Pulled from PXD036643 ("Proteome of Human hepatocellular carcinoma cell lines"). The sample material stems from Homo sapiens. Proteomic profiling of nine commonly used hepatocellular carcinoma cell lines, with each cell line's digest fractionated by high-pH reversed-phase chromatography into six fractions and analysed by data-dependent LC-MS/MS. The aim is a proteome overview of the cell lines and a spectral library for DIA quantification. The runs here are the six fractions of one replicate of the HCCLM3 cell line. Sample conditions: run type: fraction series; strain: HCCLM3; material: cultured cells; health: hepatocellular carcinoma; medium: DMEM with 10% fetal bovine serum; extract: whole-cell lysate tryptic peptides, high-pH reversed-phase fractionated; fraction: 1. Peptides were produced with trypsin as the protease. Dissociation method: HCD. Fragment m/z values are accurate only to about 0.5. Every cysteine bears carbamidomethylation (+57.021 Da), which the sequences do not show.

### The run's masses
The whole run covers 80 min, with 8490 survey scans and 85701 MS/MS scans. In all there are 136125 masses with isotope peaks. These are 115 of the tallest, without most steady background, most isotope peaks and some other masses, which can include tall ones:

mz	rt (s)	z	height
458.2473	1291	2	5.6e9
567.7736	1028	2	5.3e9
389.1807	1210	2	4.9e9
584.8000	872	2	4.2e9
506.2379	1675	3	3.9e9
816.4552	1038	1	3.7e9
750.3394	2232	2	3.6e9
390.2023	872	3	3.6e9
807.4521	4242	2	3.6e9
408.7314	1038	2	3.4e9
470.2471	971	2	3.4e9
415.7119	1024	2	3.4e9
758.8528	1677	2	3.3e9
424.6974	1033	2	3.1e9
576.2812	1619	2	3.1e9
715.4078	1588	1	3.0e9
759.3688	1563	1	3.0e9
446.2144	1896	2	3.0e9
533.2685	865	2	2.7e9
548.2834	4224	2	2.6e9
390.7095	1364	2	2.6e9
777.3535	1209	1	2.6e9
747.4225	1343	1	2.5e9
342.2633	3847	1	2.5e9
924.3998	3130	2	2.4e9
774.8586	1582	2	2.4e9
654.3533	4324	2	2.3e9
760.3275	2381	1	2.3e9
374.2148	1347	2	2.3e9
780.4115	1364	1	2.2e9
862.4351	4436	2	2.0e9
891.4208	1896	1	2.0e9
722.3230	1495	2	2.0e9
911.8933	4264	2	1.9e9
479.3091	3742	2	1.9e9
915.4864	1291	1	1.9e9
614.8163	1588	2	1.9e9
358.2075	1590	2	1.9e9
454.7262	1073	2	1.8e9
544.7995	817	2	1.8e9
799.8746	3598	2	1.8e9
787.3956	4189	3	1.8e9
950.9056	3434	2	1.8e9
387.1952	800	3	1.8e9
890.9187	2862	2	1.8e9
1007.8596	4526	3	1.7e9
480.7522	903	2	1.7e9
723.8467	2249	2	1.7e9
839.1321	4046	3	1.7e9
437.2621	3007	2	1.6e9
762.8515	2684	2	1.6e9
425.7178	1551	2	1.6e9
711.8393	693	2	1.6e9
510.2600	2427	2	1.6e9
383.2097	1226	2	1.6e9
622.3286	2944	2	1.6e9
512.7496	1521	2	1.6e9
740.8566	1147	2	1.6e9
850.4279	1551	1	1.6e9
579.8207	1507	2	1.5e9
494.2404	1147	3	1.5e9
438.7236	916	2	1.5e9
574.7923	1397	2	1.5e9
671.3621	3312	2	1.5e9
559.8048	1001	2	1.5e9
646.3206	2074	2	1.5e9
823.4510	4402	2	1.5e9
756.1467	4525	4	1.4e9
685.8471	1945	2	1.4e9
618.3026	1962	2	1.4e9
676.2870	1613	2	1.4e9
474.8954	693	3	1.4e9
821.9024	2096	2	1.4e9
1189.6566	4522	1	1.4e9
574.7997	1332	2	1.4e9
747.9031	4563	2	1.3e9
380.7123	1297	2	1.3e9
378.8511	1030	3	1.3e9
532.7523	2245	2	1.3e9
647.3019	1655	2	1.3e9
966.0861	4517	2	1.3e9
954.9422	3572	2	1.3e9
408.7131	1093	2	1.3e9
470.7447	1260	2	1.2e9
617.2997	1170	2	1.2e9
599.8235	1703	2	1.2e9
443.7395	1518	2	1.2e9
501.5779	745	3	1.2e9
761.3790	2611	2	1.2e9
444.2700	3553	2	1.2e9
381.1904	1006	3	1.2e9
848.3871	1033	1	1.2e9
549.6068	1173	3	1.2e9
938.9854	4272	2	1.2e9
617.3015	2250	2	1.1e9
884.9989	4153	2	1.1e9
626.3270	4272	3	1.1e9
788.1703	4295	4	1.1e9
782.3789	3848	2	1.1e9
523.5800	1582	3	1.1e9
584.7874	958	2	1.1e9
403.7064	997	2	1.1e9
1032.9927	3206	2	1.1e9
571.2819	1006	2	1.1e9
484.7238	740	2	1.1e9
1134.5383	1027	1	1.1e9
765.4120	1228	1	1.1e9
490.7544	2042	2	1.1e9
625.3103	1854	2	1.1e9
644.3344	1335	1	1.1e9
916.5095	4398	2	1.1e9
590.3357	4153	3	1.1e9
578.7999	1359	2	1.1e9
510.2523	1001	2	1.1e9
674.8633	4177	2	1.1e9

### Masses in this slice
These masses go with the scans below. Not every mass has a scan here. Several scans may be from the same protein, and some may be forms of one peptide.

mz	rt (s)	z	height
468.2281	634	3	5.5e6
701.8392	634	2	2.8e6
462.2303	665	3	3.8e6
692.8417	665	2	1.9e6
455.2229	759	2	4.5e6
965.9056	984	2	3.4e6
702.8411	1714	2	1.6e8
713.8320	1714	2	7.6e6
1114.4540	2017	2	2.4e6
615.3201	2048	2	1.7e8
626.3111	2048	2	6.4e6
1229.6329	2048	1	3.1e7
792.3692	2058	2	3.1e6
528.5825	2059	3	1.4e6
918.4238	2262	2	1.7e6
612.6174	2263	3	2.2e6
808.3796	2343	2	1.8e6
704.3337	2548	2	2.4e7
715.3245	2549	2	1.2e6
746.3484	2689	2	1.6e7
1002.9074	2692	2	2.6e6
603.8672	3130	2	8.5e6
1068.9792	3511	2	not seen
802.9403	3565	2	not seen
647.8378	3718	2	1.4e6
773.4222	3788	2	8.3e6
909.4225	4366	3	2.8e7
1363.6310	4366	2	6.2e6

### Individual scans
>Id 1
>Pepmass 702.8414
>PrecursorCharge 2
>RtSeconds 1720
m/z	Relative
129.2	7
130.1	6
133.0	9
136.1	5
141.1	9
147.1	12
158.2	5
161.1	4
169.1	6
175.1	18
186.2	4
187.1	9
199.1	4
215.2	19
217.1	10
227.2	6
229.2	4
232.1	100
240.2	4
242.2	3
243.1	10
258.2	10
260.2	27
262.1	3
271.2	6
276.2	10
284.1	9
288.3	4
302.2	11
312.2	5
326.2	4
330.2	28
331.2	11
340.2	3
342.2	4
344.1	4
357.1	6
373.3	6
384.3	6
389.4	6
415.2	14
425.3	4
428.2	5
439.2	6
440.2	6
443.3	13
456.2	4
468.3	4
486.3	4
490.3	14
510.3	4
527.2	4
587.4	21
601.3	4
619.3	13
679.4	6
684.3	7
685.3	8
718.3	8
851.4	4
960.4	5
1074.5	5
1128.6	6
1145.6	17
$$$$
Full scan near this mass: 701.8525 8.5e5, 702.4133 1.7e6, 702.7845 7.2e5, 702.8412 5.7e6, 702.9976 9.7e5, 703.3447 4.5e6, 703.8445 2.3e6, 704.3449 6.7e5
Ion assignments:
y1: 147.1
y2: 276.2
y3: 389.4
y4: 490.3
y5: 619.3
y6: 718.3
y8: 960.4
y9: 1074.5
y10: 1145.6
b2: 260.2
b3: 331.2
y2-18: 258.2
y5-18: 601.3
y10-17: 1128.6
b2-18: 242.2
b4-17: 428.2
a1: 133.0
a2: 232.1
Top hit: CVANNQVETLEK - very strong, 99%

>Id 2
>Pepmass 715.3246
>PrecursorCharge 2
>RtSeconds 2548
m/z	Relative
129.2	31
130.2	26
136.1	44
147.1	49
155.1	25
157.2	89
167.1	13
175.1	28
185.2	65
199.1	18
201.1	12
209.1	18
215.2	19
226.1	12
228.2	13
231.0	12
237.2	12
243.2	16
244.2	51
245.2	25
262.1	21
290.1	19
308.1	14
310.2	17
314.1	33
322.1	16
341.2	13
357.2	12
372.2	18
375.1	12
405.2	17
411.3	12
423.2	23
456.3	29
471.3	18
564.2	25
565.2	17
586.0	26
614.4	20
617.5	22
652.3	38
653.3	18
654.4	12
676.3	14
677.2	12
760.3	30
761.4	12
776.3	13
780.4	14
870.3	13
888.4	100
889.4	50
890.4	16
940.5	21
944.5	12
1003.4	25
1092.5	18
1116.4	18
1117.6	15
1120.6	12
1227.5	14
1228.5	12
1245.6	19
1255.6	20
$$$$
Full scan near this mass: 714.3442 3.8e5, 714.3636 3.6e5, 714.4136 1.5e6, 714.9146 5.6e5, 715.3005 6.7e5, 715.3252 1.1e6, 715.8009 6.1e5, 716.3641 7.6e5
Ion assignments:
y1: 147.1
y2: 310.2
y3: 411.3
y7: 888.4
y8: 1003.4
y9: 1116.4
y10: 1245.6
b2: 185.2
b3: 314.1
b7: 776.3
b10: 1120.6
y1-18: 129.2
y10-18: 1227.5
b2-18: 167.1
a2: 157.2
a10: 1092.5
imm. Y: 136.1
y7 13C: 889.4
y9 13C: 1117.6
Top hit: ALELDPDNETYK, carrying a sodium ion in place of a proton (+21.982 Da) at an undetermined site - strong, 90%

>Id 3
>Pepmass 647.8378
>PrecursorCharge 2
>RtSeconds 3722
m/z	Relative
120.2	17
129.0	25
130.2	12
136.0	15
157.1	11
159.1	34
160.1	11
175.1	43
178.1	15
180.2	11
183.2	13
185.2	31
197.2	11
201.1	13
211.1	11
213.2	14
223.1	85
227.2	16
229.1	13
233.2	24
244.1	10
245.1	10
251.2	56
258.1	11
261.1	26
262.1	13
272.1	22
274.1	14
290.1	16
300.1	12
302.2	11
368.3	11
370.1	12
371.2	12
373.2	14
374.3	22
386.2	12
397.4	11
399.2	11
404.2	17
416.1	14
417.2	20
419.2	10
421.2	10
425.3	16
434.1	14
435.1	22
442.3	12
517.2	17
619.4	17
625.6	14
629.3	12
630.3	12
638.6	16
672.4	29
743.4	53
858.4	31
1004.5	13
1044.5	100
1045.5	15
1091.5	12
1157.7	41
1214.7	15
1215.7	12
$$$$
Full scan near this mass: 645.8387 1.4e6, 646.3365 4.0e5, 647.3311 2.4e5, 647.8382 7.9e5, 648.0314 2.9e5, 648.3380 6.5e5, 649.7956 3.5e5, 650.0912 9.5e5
Ion assignments:
y1: 175.1
y4: 442.3
y6: 672.4
y7: 743.4
y8: 858.4
y9: 1044.5
y10: 1157.7
b2: 251.2
y1-18: 157.1
y3-17: 368.3
y4-17: 425.3
b2-18: 233.2
b3-18: 419.2
a2: 223.1
imm. W: 159.1
y9 13C: 1045.5
Top hit: HLWDAMVGPLR - very strong, 99%

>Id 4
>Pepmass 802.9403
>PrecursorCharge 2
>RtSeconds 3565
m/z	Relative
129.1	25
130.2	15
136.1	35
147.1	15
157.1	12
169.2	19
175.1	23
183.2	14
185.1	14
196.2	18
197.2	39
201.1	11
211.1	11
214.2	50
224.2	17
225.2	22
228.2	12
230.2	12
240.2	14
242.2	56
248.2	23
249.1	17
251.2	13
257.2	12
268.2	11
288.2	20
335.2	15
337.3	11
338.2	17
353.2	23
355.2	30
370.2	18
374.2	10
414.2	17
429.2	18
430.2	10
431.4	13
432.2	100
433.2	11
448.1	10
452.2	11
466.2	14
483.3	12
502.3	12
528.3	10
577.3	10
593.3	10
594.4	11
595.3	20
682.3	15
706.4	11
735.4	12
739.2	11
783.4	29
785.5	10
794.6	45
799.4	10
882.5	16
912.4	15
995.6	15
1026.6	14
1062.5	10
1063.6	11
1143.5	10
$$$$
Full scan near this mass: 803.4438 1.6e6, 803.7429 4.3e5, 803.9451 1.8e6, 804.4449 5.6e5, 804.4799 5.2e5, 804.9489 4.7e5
Ion assignments:
y1: 175.1
y2: 338.2
y3: 466.2
y7^2: 432.2
b4: 528.3
b7: 799.4
b8: 912.4
y1-18: 157.1
a1: 129.1
a2: 242.2
imm. Y: 136.1
Top hit: RIEELTGLLNQYR - very strong, 99%

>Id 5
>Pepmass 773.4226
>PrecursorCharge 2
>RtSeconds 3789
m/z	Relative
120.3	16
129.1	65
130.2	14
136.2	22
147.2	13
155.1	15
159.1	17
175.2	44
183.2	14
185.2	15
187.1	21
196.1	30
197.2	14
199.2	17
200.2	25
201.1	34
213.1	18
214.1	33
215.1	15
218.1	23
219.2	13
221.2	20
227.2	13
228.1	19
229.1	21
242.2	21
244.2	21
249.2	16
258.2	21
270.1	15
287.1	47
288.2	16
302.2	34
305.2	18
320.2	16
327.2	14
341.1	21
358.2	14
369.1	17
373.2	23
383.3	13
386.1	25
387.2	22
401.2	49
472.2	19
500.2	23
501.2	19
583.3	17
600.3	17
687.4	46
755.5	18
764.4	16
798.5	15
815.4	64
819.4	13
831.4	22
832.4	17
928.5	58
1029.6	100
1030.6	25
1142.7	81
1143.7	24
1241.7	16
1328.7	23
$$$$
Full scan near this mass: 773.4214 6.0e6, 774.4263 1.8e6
Ion assignments:
y1: 175.2
y2: 288.2
y5: 600.3
y6: 687.4
y7: 815.4
y8: 928.5
y9: 1029.6
y10: 1142.7
y11: 1241.7
y12: 1328.7
b2: 218.1
b3: 305.2
y2-18: 270.1
y3-18: 369.1
y7-17: 798.5
b3-18: 287.1
b4-18: 386.1
a8: 831.4
precursor-18^2: 764.4
y9 13C: 1030.6
y10 13C: 1143.7
Top hit: GCSVLTLQSVNVLR - very strong, 99%

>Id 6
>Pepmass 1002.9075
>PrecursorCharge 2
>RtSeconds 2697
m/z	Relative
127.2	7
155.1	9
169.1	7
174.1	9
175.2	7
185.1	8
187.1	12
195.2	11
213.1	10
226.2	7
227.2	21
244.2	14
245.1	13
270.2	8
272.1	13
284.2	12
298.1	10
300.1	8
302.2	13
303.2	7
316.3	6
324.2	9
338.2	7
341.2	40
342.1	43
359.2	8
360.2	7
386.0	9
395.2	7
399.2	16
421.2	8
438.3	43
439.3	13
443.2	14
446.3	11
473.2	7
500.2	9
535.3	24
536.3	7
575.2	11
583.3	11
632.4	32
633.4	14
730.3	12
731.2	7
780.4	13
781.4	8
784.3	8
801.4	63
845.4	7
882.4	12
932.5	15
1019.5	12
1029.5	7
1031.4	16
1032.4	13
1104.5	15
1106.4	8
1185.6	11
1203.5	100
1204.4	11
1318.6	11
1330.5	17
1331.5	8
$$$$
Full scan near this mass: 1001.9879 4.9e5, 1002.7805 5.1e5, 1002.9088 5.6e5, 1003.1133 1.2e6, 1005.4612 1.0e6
Ion assignments:
y2: 272.1
y3: 359.2
y4: 446.3
y5: 575.2
y7: 801.4
y8: 932.5
y9: 1019.5
y10: 1106.4
y11: 1203.5
y12: 1318.6
b1: 174.1
y3-18: 341.2
y3-17: 342.1
y11-18: 1185.6
b3-18: 386.0
b4-18: 443.2
Top hit: [+42.0106]-METGPEDPSSMPEESSPR - very strong, 99%

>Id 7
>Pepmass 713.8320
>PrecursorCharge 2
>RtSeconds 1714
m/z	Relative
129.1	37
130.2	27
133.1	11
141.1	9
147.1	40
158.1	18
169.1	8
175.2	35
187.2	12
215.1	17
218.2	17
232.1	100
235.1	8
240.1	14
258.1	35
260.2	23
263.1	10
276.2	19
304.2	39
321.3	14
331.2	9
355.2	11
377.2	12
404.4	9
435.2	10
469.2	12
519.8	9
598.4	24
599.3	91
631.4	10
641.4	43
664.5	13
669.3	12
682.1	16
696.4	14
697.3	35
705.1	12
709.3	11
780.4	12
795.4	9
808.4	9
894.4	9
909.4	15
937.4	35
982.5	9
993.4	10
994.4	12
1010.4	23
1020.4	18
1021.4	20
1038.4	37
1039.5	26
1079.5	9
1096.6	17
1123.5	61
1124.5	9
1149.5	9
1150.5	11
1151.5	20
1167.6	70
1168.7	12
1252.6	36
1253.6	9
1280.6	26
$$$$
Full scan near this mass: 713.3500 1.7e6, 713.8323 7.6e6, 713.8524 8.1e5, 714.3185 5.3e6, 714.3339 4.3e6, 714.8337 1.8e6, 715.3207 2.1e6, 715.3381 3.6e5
Compared with scan 1, the neutral mass is about 21.98 Da heavier. Recurring here: that scan's b2, b3, y1 and y2. Moved by the same mass: that scan's y5 to 641.4, y8 to 982.5, y9 to 1096.6, y10 to 1167.6.
Ion assignments:
y1: 147.1
y2: 276.2
y5: 641.4
y8: 982.5
y9: 1096.6
y10: 1167.6
b2: 260.2
b3: 331.2
b8: 937.4
b9: 1038.4
b10: 1151.5
b11: 1280.6
y1-18: 129.1
y2-18: 258.1
y9-17: 1079.5
y10-18: 1149.5
y10-17: 1150.5
b6-18: 669.3
b9-18: 1020.4
b9-17: 1021.4
a1: 133.1
a2: 232.1
a8: 909.4
a9: 1010.4
precursor-18^2: 705.1
b9 13C: 1039.5
y10 13C: 1168.7
Top hit: CVANNQVETLEK with a sodium ion in place of a proton (+21.982 Da) (unlocalised) - strong, 90%

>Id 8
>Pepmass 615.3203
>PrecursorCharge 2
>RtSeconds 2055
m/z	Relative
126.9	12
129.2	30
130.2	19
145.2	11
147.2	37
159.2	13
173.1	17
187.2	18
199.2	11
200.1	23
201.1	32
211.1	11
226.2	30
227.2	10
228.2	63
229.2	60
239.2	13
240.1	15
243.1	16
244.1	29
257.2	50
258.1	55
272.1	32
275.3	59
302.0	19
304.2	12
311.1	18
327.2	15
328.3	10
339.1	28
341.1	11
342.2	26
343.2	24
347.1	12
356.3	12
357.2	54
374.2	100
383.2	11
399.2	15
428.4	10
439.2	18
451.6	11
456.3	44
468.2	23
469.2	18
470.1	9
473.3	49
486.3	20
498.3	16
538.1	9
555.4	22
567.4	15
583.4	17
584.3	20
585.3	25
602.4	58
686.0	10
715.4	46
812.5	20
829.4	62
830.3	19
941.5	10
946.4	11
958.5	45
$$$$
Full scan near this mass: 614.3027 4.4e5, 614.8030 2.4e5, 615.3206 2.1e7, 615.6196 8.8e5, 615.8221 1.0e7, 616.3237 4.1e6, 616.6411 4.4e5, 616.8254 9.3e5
Ion assignments:
y1: 147.2
y2: 275.3
y3: 374.2
y4: 473.3
y5: 602.4
y6: 715.4
y7: 829.4
y8: 958.5
b2: 173.1
b3: 272.1
y1-18: 129.2
y2-18: 257.2
y3-18: 356.3
y3-17: 357.2
y4-17: 456.3
y5-18: 584.3
y5-17: 585.3
y7-17: 812.5
b4-18: 383.2
a2: 145.2
a3: 244.1
y7 13C: 830.3
Top hit: GDVENIEVVQK - very strong, 99%

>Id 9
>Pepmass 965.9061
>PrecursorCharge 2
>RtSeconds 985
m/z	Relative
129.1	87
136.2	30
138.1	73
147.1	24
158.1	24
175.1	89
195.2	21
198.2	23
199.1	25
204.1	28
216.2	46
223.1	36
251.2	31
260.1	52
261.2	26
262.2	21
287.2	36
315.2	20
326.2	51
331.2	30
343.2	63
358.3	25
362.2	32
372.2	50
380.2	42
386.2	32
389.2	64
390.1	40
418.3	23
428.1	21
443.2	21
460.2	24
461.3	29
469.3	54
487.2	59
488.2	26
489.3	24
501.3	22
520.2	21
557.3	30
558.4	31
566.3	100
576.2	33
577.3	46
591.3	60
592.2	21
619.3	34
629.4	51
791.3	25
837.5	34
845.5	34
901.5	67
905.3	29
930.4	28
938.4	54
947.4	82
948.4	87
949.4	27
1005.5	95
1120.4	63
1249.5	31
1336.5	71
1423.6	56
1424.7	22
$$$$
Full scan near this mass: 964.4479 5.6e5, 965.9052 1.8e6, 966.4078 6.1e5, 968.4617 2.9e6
Ion assignments:
y1: 175.1
y3: 343.2
y5: 487.2
y6: 558.4
y7: 629.4
y9: 845.5
y10: 1005.5
y11: 1120.4
y12: 1249.5
y13: 1336.5
y14: 1423.6
b2: 216.2
y1-17: 158.1
b2-18: 198.2
b2-17: 199.1
b3-17: 362.2
b5-18: 577.3
imm. Y: 136.2
y5 13C: 488.2
y14 13C: 1424.7
Top hit: KSYESSEDCSEAAGSPAR - very strong, 99%

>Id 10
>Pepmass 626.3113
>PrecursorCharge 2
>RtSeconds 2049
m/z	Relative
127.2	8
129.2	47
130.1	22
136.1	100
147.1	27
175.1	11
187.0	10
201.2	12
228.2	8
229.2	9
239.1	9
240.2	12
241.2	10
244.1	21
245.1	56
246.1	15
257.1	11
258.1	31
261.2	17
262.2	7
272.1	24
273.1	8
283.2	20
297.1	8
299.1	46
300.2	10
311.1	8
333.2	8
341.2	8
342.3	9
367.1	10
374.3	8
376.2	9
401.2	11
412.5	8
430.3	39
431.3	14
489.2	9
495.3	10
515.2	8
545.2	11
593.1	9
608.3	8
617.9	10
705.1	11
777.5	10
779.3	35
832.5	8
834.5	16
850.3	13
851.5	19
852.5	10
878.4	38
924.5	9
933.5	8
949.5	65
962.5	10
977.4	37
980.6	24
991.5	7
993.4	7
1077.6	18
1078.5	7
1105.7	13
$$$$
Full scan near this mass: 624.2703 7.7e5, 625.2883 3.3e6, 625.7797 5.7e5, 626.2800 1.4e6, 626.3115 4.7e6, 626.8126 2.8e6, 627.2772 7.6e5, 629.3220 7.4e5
Relative to scan 8, this peptide measures about 21.98 Da heavier. The peaks in common include scan 8's b3, y1 and y3. Moved by the same mass: that scan's y7 to 851.5, y8 to 980.6.
Ion assignments:
y1: 147.1
y3: 374.3
y7: 851.5
y8: 980.6
b3: 272.1
b4: 401.2
b5: 515.2
b7: 779.3
b8: 878.4
b9: 977.4
b10: 1105.7
y1-18: 129.2
y8-18: 962.5
a3: 244.1
a10: 1077.6
y7 13C: 852.5
Top hit: GDVENIEVVQK with a sodium ion in place of a proton (+21.982 Da); the site is not settled - strong, 90%

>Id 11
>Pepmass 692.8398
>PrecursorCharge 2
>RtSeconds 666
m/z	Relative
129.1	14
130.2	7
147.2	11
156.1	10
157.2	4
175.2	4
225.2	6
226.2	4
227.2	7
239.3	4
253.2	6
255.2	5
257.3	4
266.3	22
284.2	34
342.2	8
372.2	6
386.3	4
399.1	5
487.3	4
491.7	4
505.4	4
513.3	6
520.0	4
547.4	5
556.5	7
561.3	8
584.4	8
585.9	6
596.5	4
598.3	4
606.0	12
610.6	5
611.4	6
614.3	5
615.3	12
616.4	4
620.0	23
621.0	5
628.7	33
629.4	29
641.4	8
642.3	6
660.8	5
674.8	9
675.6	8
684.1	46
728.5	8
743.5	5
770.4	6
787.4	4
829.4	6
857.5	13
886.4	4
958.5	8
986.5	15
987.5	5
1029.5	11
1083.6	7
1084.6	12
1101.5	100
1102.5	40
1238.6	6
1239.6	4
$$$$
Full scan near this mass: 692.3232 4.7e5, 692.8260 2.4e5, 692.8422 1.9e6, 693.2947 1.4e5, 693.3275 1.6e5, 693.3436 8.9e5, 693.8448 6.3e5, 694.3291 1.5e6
Ion assignments:
y1: 147.2
y2: 284.2
y3: 399.1
b5: 513.3
b6: 584.4
b7: 641.4
b8: 728.5
b9: 857.5
b10: 986.5
b11: 1101.5
b12: 1238.6
b12^2: 620.0
y2-18: 266.3
y12-18^2: 606.0
b2-17: 239.3
b11-18: 1083.6
b11-17: 1084.6
a10: 958.5
a1 or y1-18: 129.1
precursor-18^2: 684.1
b10 13C: 987.5
b11 13C: 1102.5
b12 13C: 1239.6
Top hit: RVSVAAGSEEDHK - very strong, 98%

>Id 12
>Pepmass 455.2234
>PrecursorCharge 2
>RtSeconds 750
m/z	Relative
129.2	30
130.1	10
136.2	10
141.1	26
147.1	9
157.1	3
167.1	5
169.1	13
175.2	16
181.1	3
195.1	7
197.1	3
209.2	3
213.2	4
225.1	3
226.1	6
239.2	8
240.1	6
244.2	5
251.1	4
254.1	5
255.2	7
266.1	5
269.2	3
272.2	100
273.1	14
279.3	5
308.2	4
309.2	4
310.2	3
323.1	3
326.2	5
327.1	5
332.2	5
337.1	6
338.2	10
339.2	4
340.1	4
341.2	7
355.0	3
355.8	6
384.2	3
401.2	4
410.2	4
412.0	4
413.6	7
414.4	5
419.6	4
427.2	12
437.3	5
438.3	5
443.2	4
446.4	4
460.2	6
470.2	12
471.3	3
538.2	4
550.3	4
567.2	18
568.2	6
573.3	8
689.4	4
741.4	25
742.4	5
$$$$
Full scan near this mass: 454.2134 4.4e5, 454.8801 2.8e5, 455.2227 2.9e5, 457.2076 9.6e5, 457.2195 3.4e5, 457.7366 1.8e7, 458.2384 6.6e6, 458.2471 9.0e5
Ion assignments:
y1: 175.2
y2: 272.2
y5: 573.3
y7: 741.4
b2: 169.1
b3: 266.1
b4: 337.1
y1-18: 157.1
y2-18: 254.1
y2-17: 255.2
a2: 141.1
a4: 309.2
y7 13C: 742.4
Top hit: APPAGEDPR - very strong, 98%

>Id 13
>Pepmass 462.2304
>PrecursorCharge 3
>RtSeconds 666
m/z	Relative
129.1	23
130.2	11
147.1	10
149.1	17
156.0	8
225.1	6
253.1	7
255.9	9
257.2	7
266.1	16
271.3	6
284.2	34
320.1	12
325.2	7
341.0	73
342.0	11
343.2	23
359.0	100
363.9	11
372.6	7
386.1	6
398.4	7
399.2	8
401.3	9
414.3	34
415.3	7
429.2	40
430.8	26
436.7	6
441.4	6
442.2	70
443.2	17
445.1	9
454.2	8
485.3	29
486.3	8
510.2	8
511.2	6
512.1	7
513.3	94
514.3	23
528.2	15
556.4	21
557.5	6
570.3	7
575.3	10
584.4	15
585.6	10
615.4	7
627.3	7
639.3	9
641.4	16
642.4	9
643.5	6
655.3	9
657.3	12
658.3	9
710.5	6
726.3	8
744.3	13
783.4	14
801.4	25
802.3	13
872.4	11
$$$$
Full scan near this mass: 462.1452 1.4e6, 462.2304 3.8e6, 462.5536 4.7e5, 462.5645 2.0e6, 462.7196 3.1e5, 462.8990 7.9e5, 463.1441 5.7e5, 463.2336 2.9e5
The same neutral mass as scan 11, at another charge and at about the same time. Shared peaks include scan 11's b5, b6, b7, y1, y2 and y3.
Ion assignments:
y1: 147.1
y2: 284.2
y3: 399.2
y4: 528.2
y5: 657.3
y6: 744.3
y6^2: 372.6
y7: 801.4
y7^2: 401.3
y8: 872.4
y8^2: 436.7
b3: 343.2
b4: 442.2
b5: 513.3
b5^2: 257.2
b6: 584.4
b7: 641.4
b9^2: 429.2
y2-18: 266.1
y5-18: 639.3
y6-18: 726.3
y7-18: 783.4
b3-18: 325.2
b8-18: 710.5
a1 or y1-18: 129.1
y11-18^2 or a6: 556.4
b4 13C: 443.2
b5 13C: 514.3
y7 13C: 802.3
Top hit: RVSVAAGSEEDHK - very strong, 99%

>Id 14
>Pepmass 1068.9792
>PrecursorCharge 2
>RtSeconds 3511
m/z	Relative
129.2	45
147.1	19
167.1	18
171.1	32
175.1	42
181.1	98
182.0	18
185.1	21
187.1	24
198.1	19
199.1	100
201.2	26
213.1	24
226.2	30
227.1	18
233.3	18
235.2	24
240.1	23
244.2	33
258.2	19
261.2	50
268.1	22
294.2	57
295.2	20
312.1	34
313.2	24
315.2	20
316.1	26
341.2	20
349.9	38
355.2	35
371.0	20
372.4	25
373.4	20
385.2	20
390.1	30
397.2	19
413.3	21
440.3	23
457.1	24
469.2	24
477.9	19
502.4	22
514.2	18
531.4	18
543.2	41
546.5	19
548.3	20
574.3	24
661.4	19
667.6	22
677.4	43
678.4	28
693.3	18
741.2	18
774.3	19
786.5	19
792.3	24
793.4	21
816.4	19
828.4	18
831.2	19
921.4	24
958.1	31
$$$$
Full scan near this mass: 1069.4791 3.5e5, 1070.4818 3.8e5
Ion assignments:
y1: 147.1
y2: 261.2
y3: 390.1
y6: 677.4
y7: 792.3
y8: 921.4
b2: 199.1
b3: 312.1
b6: 661.4
b7: 774.3
b2-18: 181.1
b3-18: 294.2
a2: 171.1
Top hit: PTIFSDLQENAEDGTEENK - very strong, 99%

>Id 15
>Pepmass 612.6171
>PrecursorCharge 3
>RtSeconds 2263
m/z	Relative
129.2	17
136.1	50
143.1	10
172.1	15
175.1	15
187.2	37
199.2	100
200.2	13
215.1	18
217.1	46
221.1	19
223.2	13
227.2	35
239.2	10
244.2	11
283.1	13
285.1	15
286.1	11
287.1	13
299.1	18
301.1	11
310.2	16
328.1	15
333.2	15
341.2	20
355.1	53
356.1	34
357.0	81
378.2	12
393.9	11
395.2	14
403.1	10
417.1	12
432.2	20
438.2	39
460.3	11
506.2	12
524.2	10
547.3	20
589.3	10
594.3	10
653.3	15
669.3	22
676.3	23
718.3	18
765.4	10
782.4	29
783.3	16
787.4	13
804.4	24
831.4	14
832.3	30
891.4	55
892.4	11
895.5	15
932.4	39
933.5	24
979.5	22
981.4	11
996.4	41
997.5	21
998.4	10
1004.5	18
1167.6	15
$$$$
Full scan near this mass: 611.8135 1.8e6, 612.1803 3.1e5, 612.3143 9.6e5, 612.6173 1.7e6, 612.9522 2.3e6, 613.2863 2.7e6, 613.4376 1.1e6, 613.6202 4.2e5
Ion assignments:
y1: 175.1
y3: 432.2
y4: 547.3
y5: 676.3
y6: 804.4
y7: 891.4
y8: 1004.5
y9: 1167.6
b2: 244.2
b4: 506.2
b5: 669.3
b6: 832.3
b13^2: 831.4
y2-17: 287.1
y6-17: 787.4
b3-18: 341.2
imm. Y: 136.1
y7 13C: 892.4
Top hit: KDDFYYLSQEDKER - very strong, 99%

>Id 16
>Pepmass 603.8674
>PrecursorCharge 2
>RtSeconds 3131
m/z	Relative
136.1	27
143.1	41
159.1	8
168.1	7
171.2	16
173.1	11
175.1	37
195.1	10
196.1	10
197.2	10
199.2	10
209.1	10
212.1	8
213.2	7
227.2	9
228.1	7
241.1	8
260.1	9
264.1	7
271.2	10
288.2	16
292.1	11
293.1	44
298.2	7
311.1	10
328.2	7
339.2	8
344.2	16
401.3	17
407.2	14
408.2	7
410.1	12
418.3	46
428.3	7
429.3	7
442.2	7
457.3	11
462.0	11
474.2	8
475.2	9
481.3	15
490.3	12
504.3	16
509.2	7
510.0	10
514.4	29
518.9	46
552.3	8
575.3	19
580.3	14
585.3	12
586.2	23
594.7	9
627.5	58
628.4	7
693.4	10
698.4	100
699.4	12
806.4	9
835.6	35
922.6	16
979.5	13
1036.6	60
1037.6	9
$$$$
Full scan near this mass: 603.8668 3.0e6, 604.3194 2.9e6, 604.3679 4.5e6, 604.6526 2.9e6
Ion assignments:
y1: 175.1
y2: 288.2
y3: 401.3
y4: 514.4
y5: 627.5
y6: 698.4
y7: 835.6
y7^2: 418.3
y8: 922.6
y8^2: 462.0
y9: 979.5
y9^2: 490.3
y10: 1036.6
y10^2: 518.9
y11^2: 575.3
b2: 171.2
b3: 228.1
b6: 509.2
b7: 580.3
b8: 693.4
b9: 806.4
y2-17: 271.2
a2: 143.1
a5: 344.2
a7: 552.3
precursor-18^2: 594.7
y5 13C: 628.4
y6 13C: 699.4
y10 13C: 1037.6
Top hit: GLGGSHALLLLR - very strong, 99%

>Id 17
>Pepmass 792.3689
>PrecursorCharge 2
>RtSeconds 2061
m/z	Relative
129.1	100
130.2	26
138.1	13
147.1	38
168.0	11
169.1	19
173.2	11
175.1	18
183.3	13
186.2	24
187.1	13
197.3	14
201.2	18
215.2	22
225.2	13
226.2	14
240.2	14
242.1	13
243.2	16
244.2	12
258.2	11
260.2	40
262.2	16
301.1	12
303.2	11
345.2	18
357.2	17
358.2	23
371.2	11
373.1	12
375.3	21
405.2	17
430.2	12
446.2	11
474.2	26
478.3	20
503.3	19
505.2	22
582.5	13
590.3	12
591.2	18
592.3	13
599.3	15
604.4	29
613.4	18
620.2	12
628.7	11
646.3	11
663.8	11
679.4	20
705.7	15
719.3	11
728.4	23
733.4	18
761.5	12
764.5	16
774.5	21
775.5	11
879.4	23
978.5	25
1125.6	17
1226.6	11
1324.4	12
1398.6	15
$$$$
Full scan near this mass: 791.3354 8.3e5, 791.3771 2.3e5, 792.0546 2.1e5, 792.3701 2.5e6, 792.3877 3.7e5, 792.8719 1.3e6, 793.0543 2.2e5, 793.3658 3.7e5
Ion assignments:
y1: 147.1
y2: 260.2
y3: 375.3
y4: 446.2
y5: 503.3
y6: 604.4
y8: 879.4
y9: 978.5
y10: 1125.6
y11: 1226.6
y13: 1398.6
b2: 186.2
b3: 243.2
b4: 358.2
y1-18: 129.1
y2-18: 242.1
y3-18: 357.2
b2-18: 168.0
b2-17: 169.1
b3-18: 225.2
b3-17: 226.2
a3: 215.2
Top hit: GKGDTFVDCTGADIK - very strong, 99%

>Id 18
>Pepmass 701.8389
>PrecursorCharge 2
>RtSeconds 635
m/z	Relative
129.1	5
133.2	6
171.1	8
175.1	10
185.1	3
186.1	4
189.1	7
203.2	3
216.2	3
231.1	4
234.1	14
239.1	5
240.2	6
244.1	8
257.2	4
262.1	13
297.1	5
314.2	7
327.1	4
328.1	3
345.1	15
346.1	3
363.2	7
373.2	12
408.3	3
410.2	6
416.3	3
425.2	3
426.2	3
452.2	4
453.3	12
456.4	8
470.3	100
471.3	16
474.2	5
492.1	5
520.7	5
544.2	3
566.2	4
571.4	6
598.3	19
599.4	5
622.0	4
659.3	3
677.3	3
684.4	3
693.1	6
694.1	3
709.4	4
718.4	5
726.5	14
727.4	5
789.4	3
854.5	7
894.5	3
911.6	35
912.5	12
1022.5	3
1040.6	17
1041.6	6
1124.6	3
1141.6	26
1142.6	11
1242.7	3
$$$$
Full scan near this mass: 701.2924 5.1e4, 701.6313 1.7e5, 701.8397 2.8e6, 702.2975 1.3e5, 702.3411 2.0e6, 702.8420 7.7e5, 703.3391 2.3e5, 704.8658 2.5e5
Ion assignments:
y1: 175.1
y3: 373.2
y4: 470.3
y5: 598.3
y6: 726.5
y7: 854.5
y8: 911.6
y8^2: 456.4
y9: 1040.6
y10: 1141.6
y10^2: 571.4
y11: 1242.7
y11^2: 622.0
b2: 262.1
b3: 363.2
b4: 492.1
b6: 677.3
y4-18: 452.2
y4-17: 453.3
y6-17: 709.4
y8-17: 894.5
y9-18: 1022.5
y10-17: 1124.6
b2-18: 244.1
b3-18: 345.1
b4-18: 474.2
b6-18: 659.3
a1: 133.2
a2: 234.1
y4 13C: 471.3
y5 13C: 599.4
y6 13C: 727.4
y8 13C: 912.5
y9 13C: 1041.6
y10 13C: 1142.6
Top hit: CTTEGQQKPPTR - very strong, 99%

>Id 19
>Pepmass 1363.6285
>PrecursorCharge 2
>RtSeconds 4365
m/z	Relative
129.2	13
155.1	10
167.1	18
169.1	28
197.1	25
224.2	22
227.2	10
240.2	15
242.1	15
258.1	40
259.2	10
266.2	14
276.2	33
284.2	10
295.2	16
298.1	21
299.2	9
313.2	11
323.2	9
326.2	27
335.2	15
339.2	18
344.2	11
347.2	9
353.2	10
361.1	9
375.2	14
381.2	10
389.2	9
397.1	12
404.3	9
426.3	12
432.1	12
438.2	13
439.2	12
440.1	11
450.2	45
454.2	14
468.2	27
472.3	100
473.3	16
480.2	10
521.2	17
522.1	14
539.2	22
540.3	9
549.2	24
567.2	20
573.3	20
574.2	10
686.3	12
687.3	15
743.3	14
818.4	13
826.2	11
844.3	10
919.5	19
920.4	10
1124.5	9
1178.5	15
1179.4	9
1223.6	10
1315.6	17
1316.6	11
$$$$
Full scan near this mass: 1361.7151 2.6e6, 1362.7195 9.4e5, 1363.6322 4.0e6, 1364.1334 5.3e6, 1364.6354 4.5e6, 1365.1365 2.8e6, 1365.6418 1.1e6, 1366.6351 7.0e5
Ion assignments:
y2: 276.2
y3: 375.2
y4: 472.3
y5: 573.3
y6: 687.3
y7: 818.4
y8: 919.5
y10: 1178.5
y11: 1315.6
y1-18: 129.2
y2-18: 258.1
b4-18: 381.2
b5-18: 468.2
b6-18: 567.2
y4 13C: 473.3
y5 13C: 574.2
y8 13C: 920.4
y10 13C: 1179.4
y11 13C: 1316.6
Top hit: EDGPSVFGSFFLQHCVTMNTPVEK - strong, 90%

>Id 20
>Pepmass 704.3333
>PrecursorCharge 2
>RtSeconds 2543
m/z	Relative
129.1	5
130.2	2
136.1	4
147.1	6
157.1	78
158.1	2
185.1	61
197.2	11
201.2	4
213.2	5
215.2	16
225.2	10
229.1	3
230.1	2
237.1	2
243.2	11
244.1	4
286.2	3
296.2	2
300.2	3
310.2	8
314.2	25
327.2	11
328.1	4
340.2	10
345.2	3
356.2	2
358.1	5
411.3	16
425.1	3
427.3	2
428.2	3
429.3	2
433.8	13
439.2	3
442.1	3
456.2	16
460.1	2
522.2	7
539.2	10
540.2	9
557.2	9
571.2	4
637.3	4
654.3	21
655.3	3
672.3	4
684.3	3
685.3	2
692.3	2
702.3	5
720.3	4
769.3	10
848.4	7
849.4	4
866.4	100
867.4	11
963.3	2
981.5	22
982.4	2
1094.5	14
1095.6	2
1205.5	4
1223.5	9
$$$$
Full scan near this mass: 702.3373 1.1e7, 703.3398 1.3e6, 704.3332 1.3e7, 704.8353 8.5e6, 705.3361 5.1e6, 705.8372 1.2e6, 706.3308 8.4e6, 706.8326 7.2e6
Relative to scan 2, this peptide measures about 21.98 Da lighter. Recurring here: that scan's b2, b3, y1, y2 and y3. Moved by the same mass: that scan's y7 to 866.4, y8 to 981.5, y9 to 1094.5, y10 to 1223.5.
Ion assignments:
y1: 147.1
y2: 310.2
y3: 411.3
y5: 654.3
y6: 769.3
y7: 866.4
y7^2: 433.8
y8: 981.5
y9: 1094.5
y10: 1223.5
b2: 185.1
b3: 314.2
b4: 427.3
y1-18: 129.1
y4-18: 522.2
y5-17: 637.3
y7-18: 848.4
y8-18: 963.3
y10-18: 1205.5
b3-18: 296.2
a2: 157.1
a3: 286.2
imm. Y: 136.1
y5 13C: 655.3
y7 13C: 867.4
y8 13C: 982.4
y9 13C: 1095.6
Top hit: ALELDPDNETYK - very strong, 99%

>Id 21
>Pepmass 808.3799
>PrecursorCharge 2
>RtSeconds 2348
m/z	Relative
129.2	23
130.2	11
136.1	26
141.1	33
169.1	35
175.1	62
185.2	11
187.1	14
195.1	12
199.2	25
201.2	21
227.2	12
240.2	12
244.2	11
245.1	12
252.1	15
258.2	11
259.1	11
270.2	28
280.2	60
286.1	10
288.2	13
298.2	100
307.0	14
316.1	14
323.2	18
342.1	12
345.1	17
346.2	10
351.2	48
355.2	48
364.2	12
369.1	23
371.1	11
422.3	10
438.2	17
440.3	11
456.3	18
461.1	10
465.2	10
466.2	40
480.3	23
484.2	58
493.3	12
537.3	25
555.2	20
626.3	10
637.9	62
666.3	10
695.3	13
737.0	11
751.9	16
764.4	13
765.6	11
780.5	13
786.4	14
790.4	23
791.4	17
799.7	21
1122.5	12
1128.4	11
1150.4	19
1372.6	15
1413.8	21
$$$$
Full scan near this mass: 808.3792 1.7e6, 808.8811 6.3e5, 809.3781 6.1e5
Ion assignments:
y1: 175.1
y3: 466.2
y10^2: 637.9
y11^2: 695.3
y12^2: 751.9
b2: 227.2
b3: 342.1
b4: 493.3
b10: 1150.4
y2-17: 286.1
a2: 199.2
a4: 465.2
precursor-18^2: 799.7
imm. Y: 136.1
Top hit: ILDETQEAVEYQR with a sodium ion in place of a proton (+21.982 Da); the site is not settled - strong, 90%

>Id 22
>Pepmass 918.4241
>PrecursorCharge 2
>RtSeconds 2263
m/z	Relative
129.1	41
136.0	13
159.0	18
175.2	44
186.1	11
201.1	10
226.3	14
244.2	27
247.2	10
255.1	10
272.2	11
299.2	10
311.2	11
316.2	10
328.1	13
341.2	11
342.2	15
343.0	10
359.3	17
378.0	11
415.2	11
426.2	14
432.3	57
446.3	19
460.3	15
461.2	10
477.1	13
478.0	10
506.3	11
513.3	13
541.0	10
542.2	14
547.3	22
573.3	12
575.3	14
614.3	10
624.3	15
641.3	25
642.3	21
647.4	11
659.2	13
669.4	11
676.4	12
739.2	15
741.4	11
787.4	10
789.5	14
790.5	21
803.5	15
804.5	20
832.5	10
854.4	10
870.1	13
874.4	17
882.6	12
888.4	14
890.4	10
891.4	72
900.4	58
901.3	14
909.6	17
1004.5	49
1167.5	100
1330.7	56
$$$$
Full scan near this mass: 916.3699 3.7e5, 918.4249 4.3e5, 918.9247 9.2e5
The same neutral mass as scan 15, at another charge and at about the same time. Recurring here: scan 15's y1, y3, y4, y5, y6, y7, y8 and y9.
Ion assignments:
y1: 175.2
y3: 432.3
y4: 547.3
y5: 676.4
y6: 804.5
y7: 891.4
y7^2: 446.3
y8: 1004.5
y9: 1167.5
y10: 1330.7
y13^2: 854.4
b2: 244.2
b3: 359.3
b4: 506.3
b5: 669.4
b6: 832.5
y6-17: 787.4
b3-18: 341.2
b3-17: 342.2
a5: 641.3
precursor-18^2: 909.6
imm. Y: 136.0
Top hit: KDDFYYLSQEDKER - very strong, 99%

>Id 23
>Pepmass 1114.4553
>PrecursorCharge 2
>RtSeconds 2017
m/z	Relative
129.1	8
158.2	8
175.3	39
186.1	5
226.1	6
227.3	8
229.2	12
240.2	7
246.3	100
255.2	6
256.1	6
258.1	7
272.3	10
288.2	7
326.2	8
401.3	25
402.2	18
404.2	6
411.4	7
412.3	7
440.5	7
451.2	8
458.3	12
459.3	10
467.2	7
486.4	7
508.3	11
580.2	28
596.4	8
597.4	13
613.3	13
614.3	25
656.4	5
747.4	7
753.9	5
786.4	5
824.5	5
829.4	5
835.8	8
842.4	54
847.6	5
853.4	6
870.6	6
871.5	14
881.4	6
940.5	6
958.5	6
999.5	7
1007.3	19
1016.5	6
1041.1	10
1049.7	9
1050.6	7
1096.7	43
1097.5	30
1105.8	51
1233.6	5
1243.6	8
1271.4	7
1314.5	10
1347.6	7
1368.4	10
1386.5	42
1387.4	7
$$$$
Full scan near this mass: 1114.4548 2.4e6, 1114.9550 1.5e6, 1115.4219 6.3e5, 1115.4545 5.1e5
Ion assignments:
y1: 175.3
y2: 246.3
y8: 842.4
y11: 1233.6
y12: 1347.6
b2: 258.1
b6: 580.2
b9: 881.4
b12: 1271.4
b13: 1386.5
y1-17: 158.2
y2-17: 229.2
y8-18: 824.5
y9-17: 940.5
y20-18^2: 1041.1
b2-18: 240.2
b13-18: 1368.4
a9: 853.4
a12: 1243.6
precursor-18^2: 1105.8
b13 13C: 1387.4
Top hit: EQAGGDATENFEDVGHSTDAR + a sodium ion in place of a proton (+21.982 Da) (site open) - weak, 40%

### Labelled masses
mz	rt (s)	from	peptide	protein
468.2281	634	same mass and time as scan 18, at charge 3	CTTEGQQKPPTR	VEZT
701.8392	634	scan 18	CTTEGQQKPPTR	VEZT
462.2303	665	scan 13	RVSVAAGSEEDHK	POLR1E
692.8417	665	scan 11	RVSVAAGSEEDHK	POLR1E
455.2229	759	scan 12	APPAGEDPR	TRIM72
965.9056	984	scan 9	KSYESSEDCSEAAGSPAR	ALKBH5
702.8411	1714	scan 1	CVANNQVETLEK	LRPPRC
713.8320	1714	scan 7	CVANNQVETLEK plus a sodium ion in place of a proton (+21.982 Da), site not determined	LRPPRC
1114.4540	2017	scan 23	EQAGGDATENFEDVGHSTDAR with a sodium ion in place of a proton (+21.982 Da) (unlocalised) (only a guess)	CYB5A, if the peptide is right
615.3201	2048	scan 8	GDVENIEVVQK	LRPPRC
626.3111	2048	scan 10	GDVENIEVVQK and a sodium ion in place of a proton (+21.982 Da), position not fixed by the fragments	LRPPRC
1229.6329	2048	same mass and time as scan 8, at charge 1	GDVENIEVVQK	LRPPRC
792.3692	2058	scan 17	GKGDTFVDCTGADIK	SHCBP1
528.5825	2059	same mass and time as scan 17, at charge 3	GKGDTFVDCTGADIK	SHCBP1
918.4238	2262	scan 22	KDDFYYLSQEDKER	VEZT
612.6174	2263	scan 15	KDDFYYLSQEDKER	VEZT
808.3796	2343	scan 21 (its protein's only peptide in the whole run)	ILDETQEAVEYQR and a sodium ion in place of a proton (+21.982 Da), position not fixed by the fragments	CHMP6 (rests on one peptide)
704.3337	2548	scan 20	ALELDPDNETYK	SGTA
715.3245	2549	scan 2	ALELDPDNETYK and a sodium ion in place of a proton (+21.982 Da), position not fixed by the fragments	SGTA
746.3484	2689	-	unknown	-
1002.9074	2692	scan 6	[+42.0106]-METGPEDPSSMPEESSPR	MGLL
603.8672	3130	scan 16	GLGGSHALLLLR	LRPPRC
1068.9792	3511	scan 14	PTIFSDLQENAEDGTEENK	SHCBP1
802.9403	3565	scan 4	RIEELTGLLNQYR	PPFIBP2
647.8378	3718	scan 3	HLWDAMVGPLR	BTAF1
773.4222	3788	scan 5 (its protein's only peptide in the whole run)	GCSVLTLQSVNVLR	PIGL (rests on one peptide)
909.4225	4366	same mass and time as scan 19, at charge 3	EDGPSVFGSFFLQHCVTMNTPVEK	LRPPRC
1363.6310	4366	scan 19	EDGPSVFGSFFLQHCVTMNTPVEK	LRPPRC

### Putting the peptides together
- Scans 1, 7, 8, 10, 16 and 19: 4 peptides of Leucine-rich PPR motif-containing protein, mitochondrial (LRPPRC, P42704). These scans cover residues 117-128, 366-389, 930-941 and 1153-1163 of its 1394 residues.
- Scans 14 and 17: 2 peptides of SHC SH2 domain-binding protein 1 (SHCBP1, Q8NEM2). These scans cover residues 418-432 and 549-567 of its 672 residues.
- Scans 15, 18 and 22: 2 peptides of Vezatin (VEZT, Q9HBM0). These scans cover residues 41-52 and 558-571 of its 779 residues.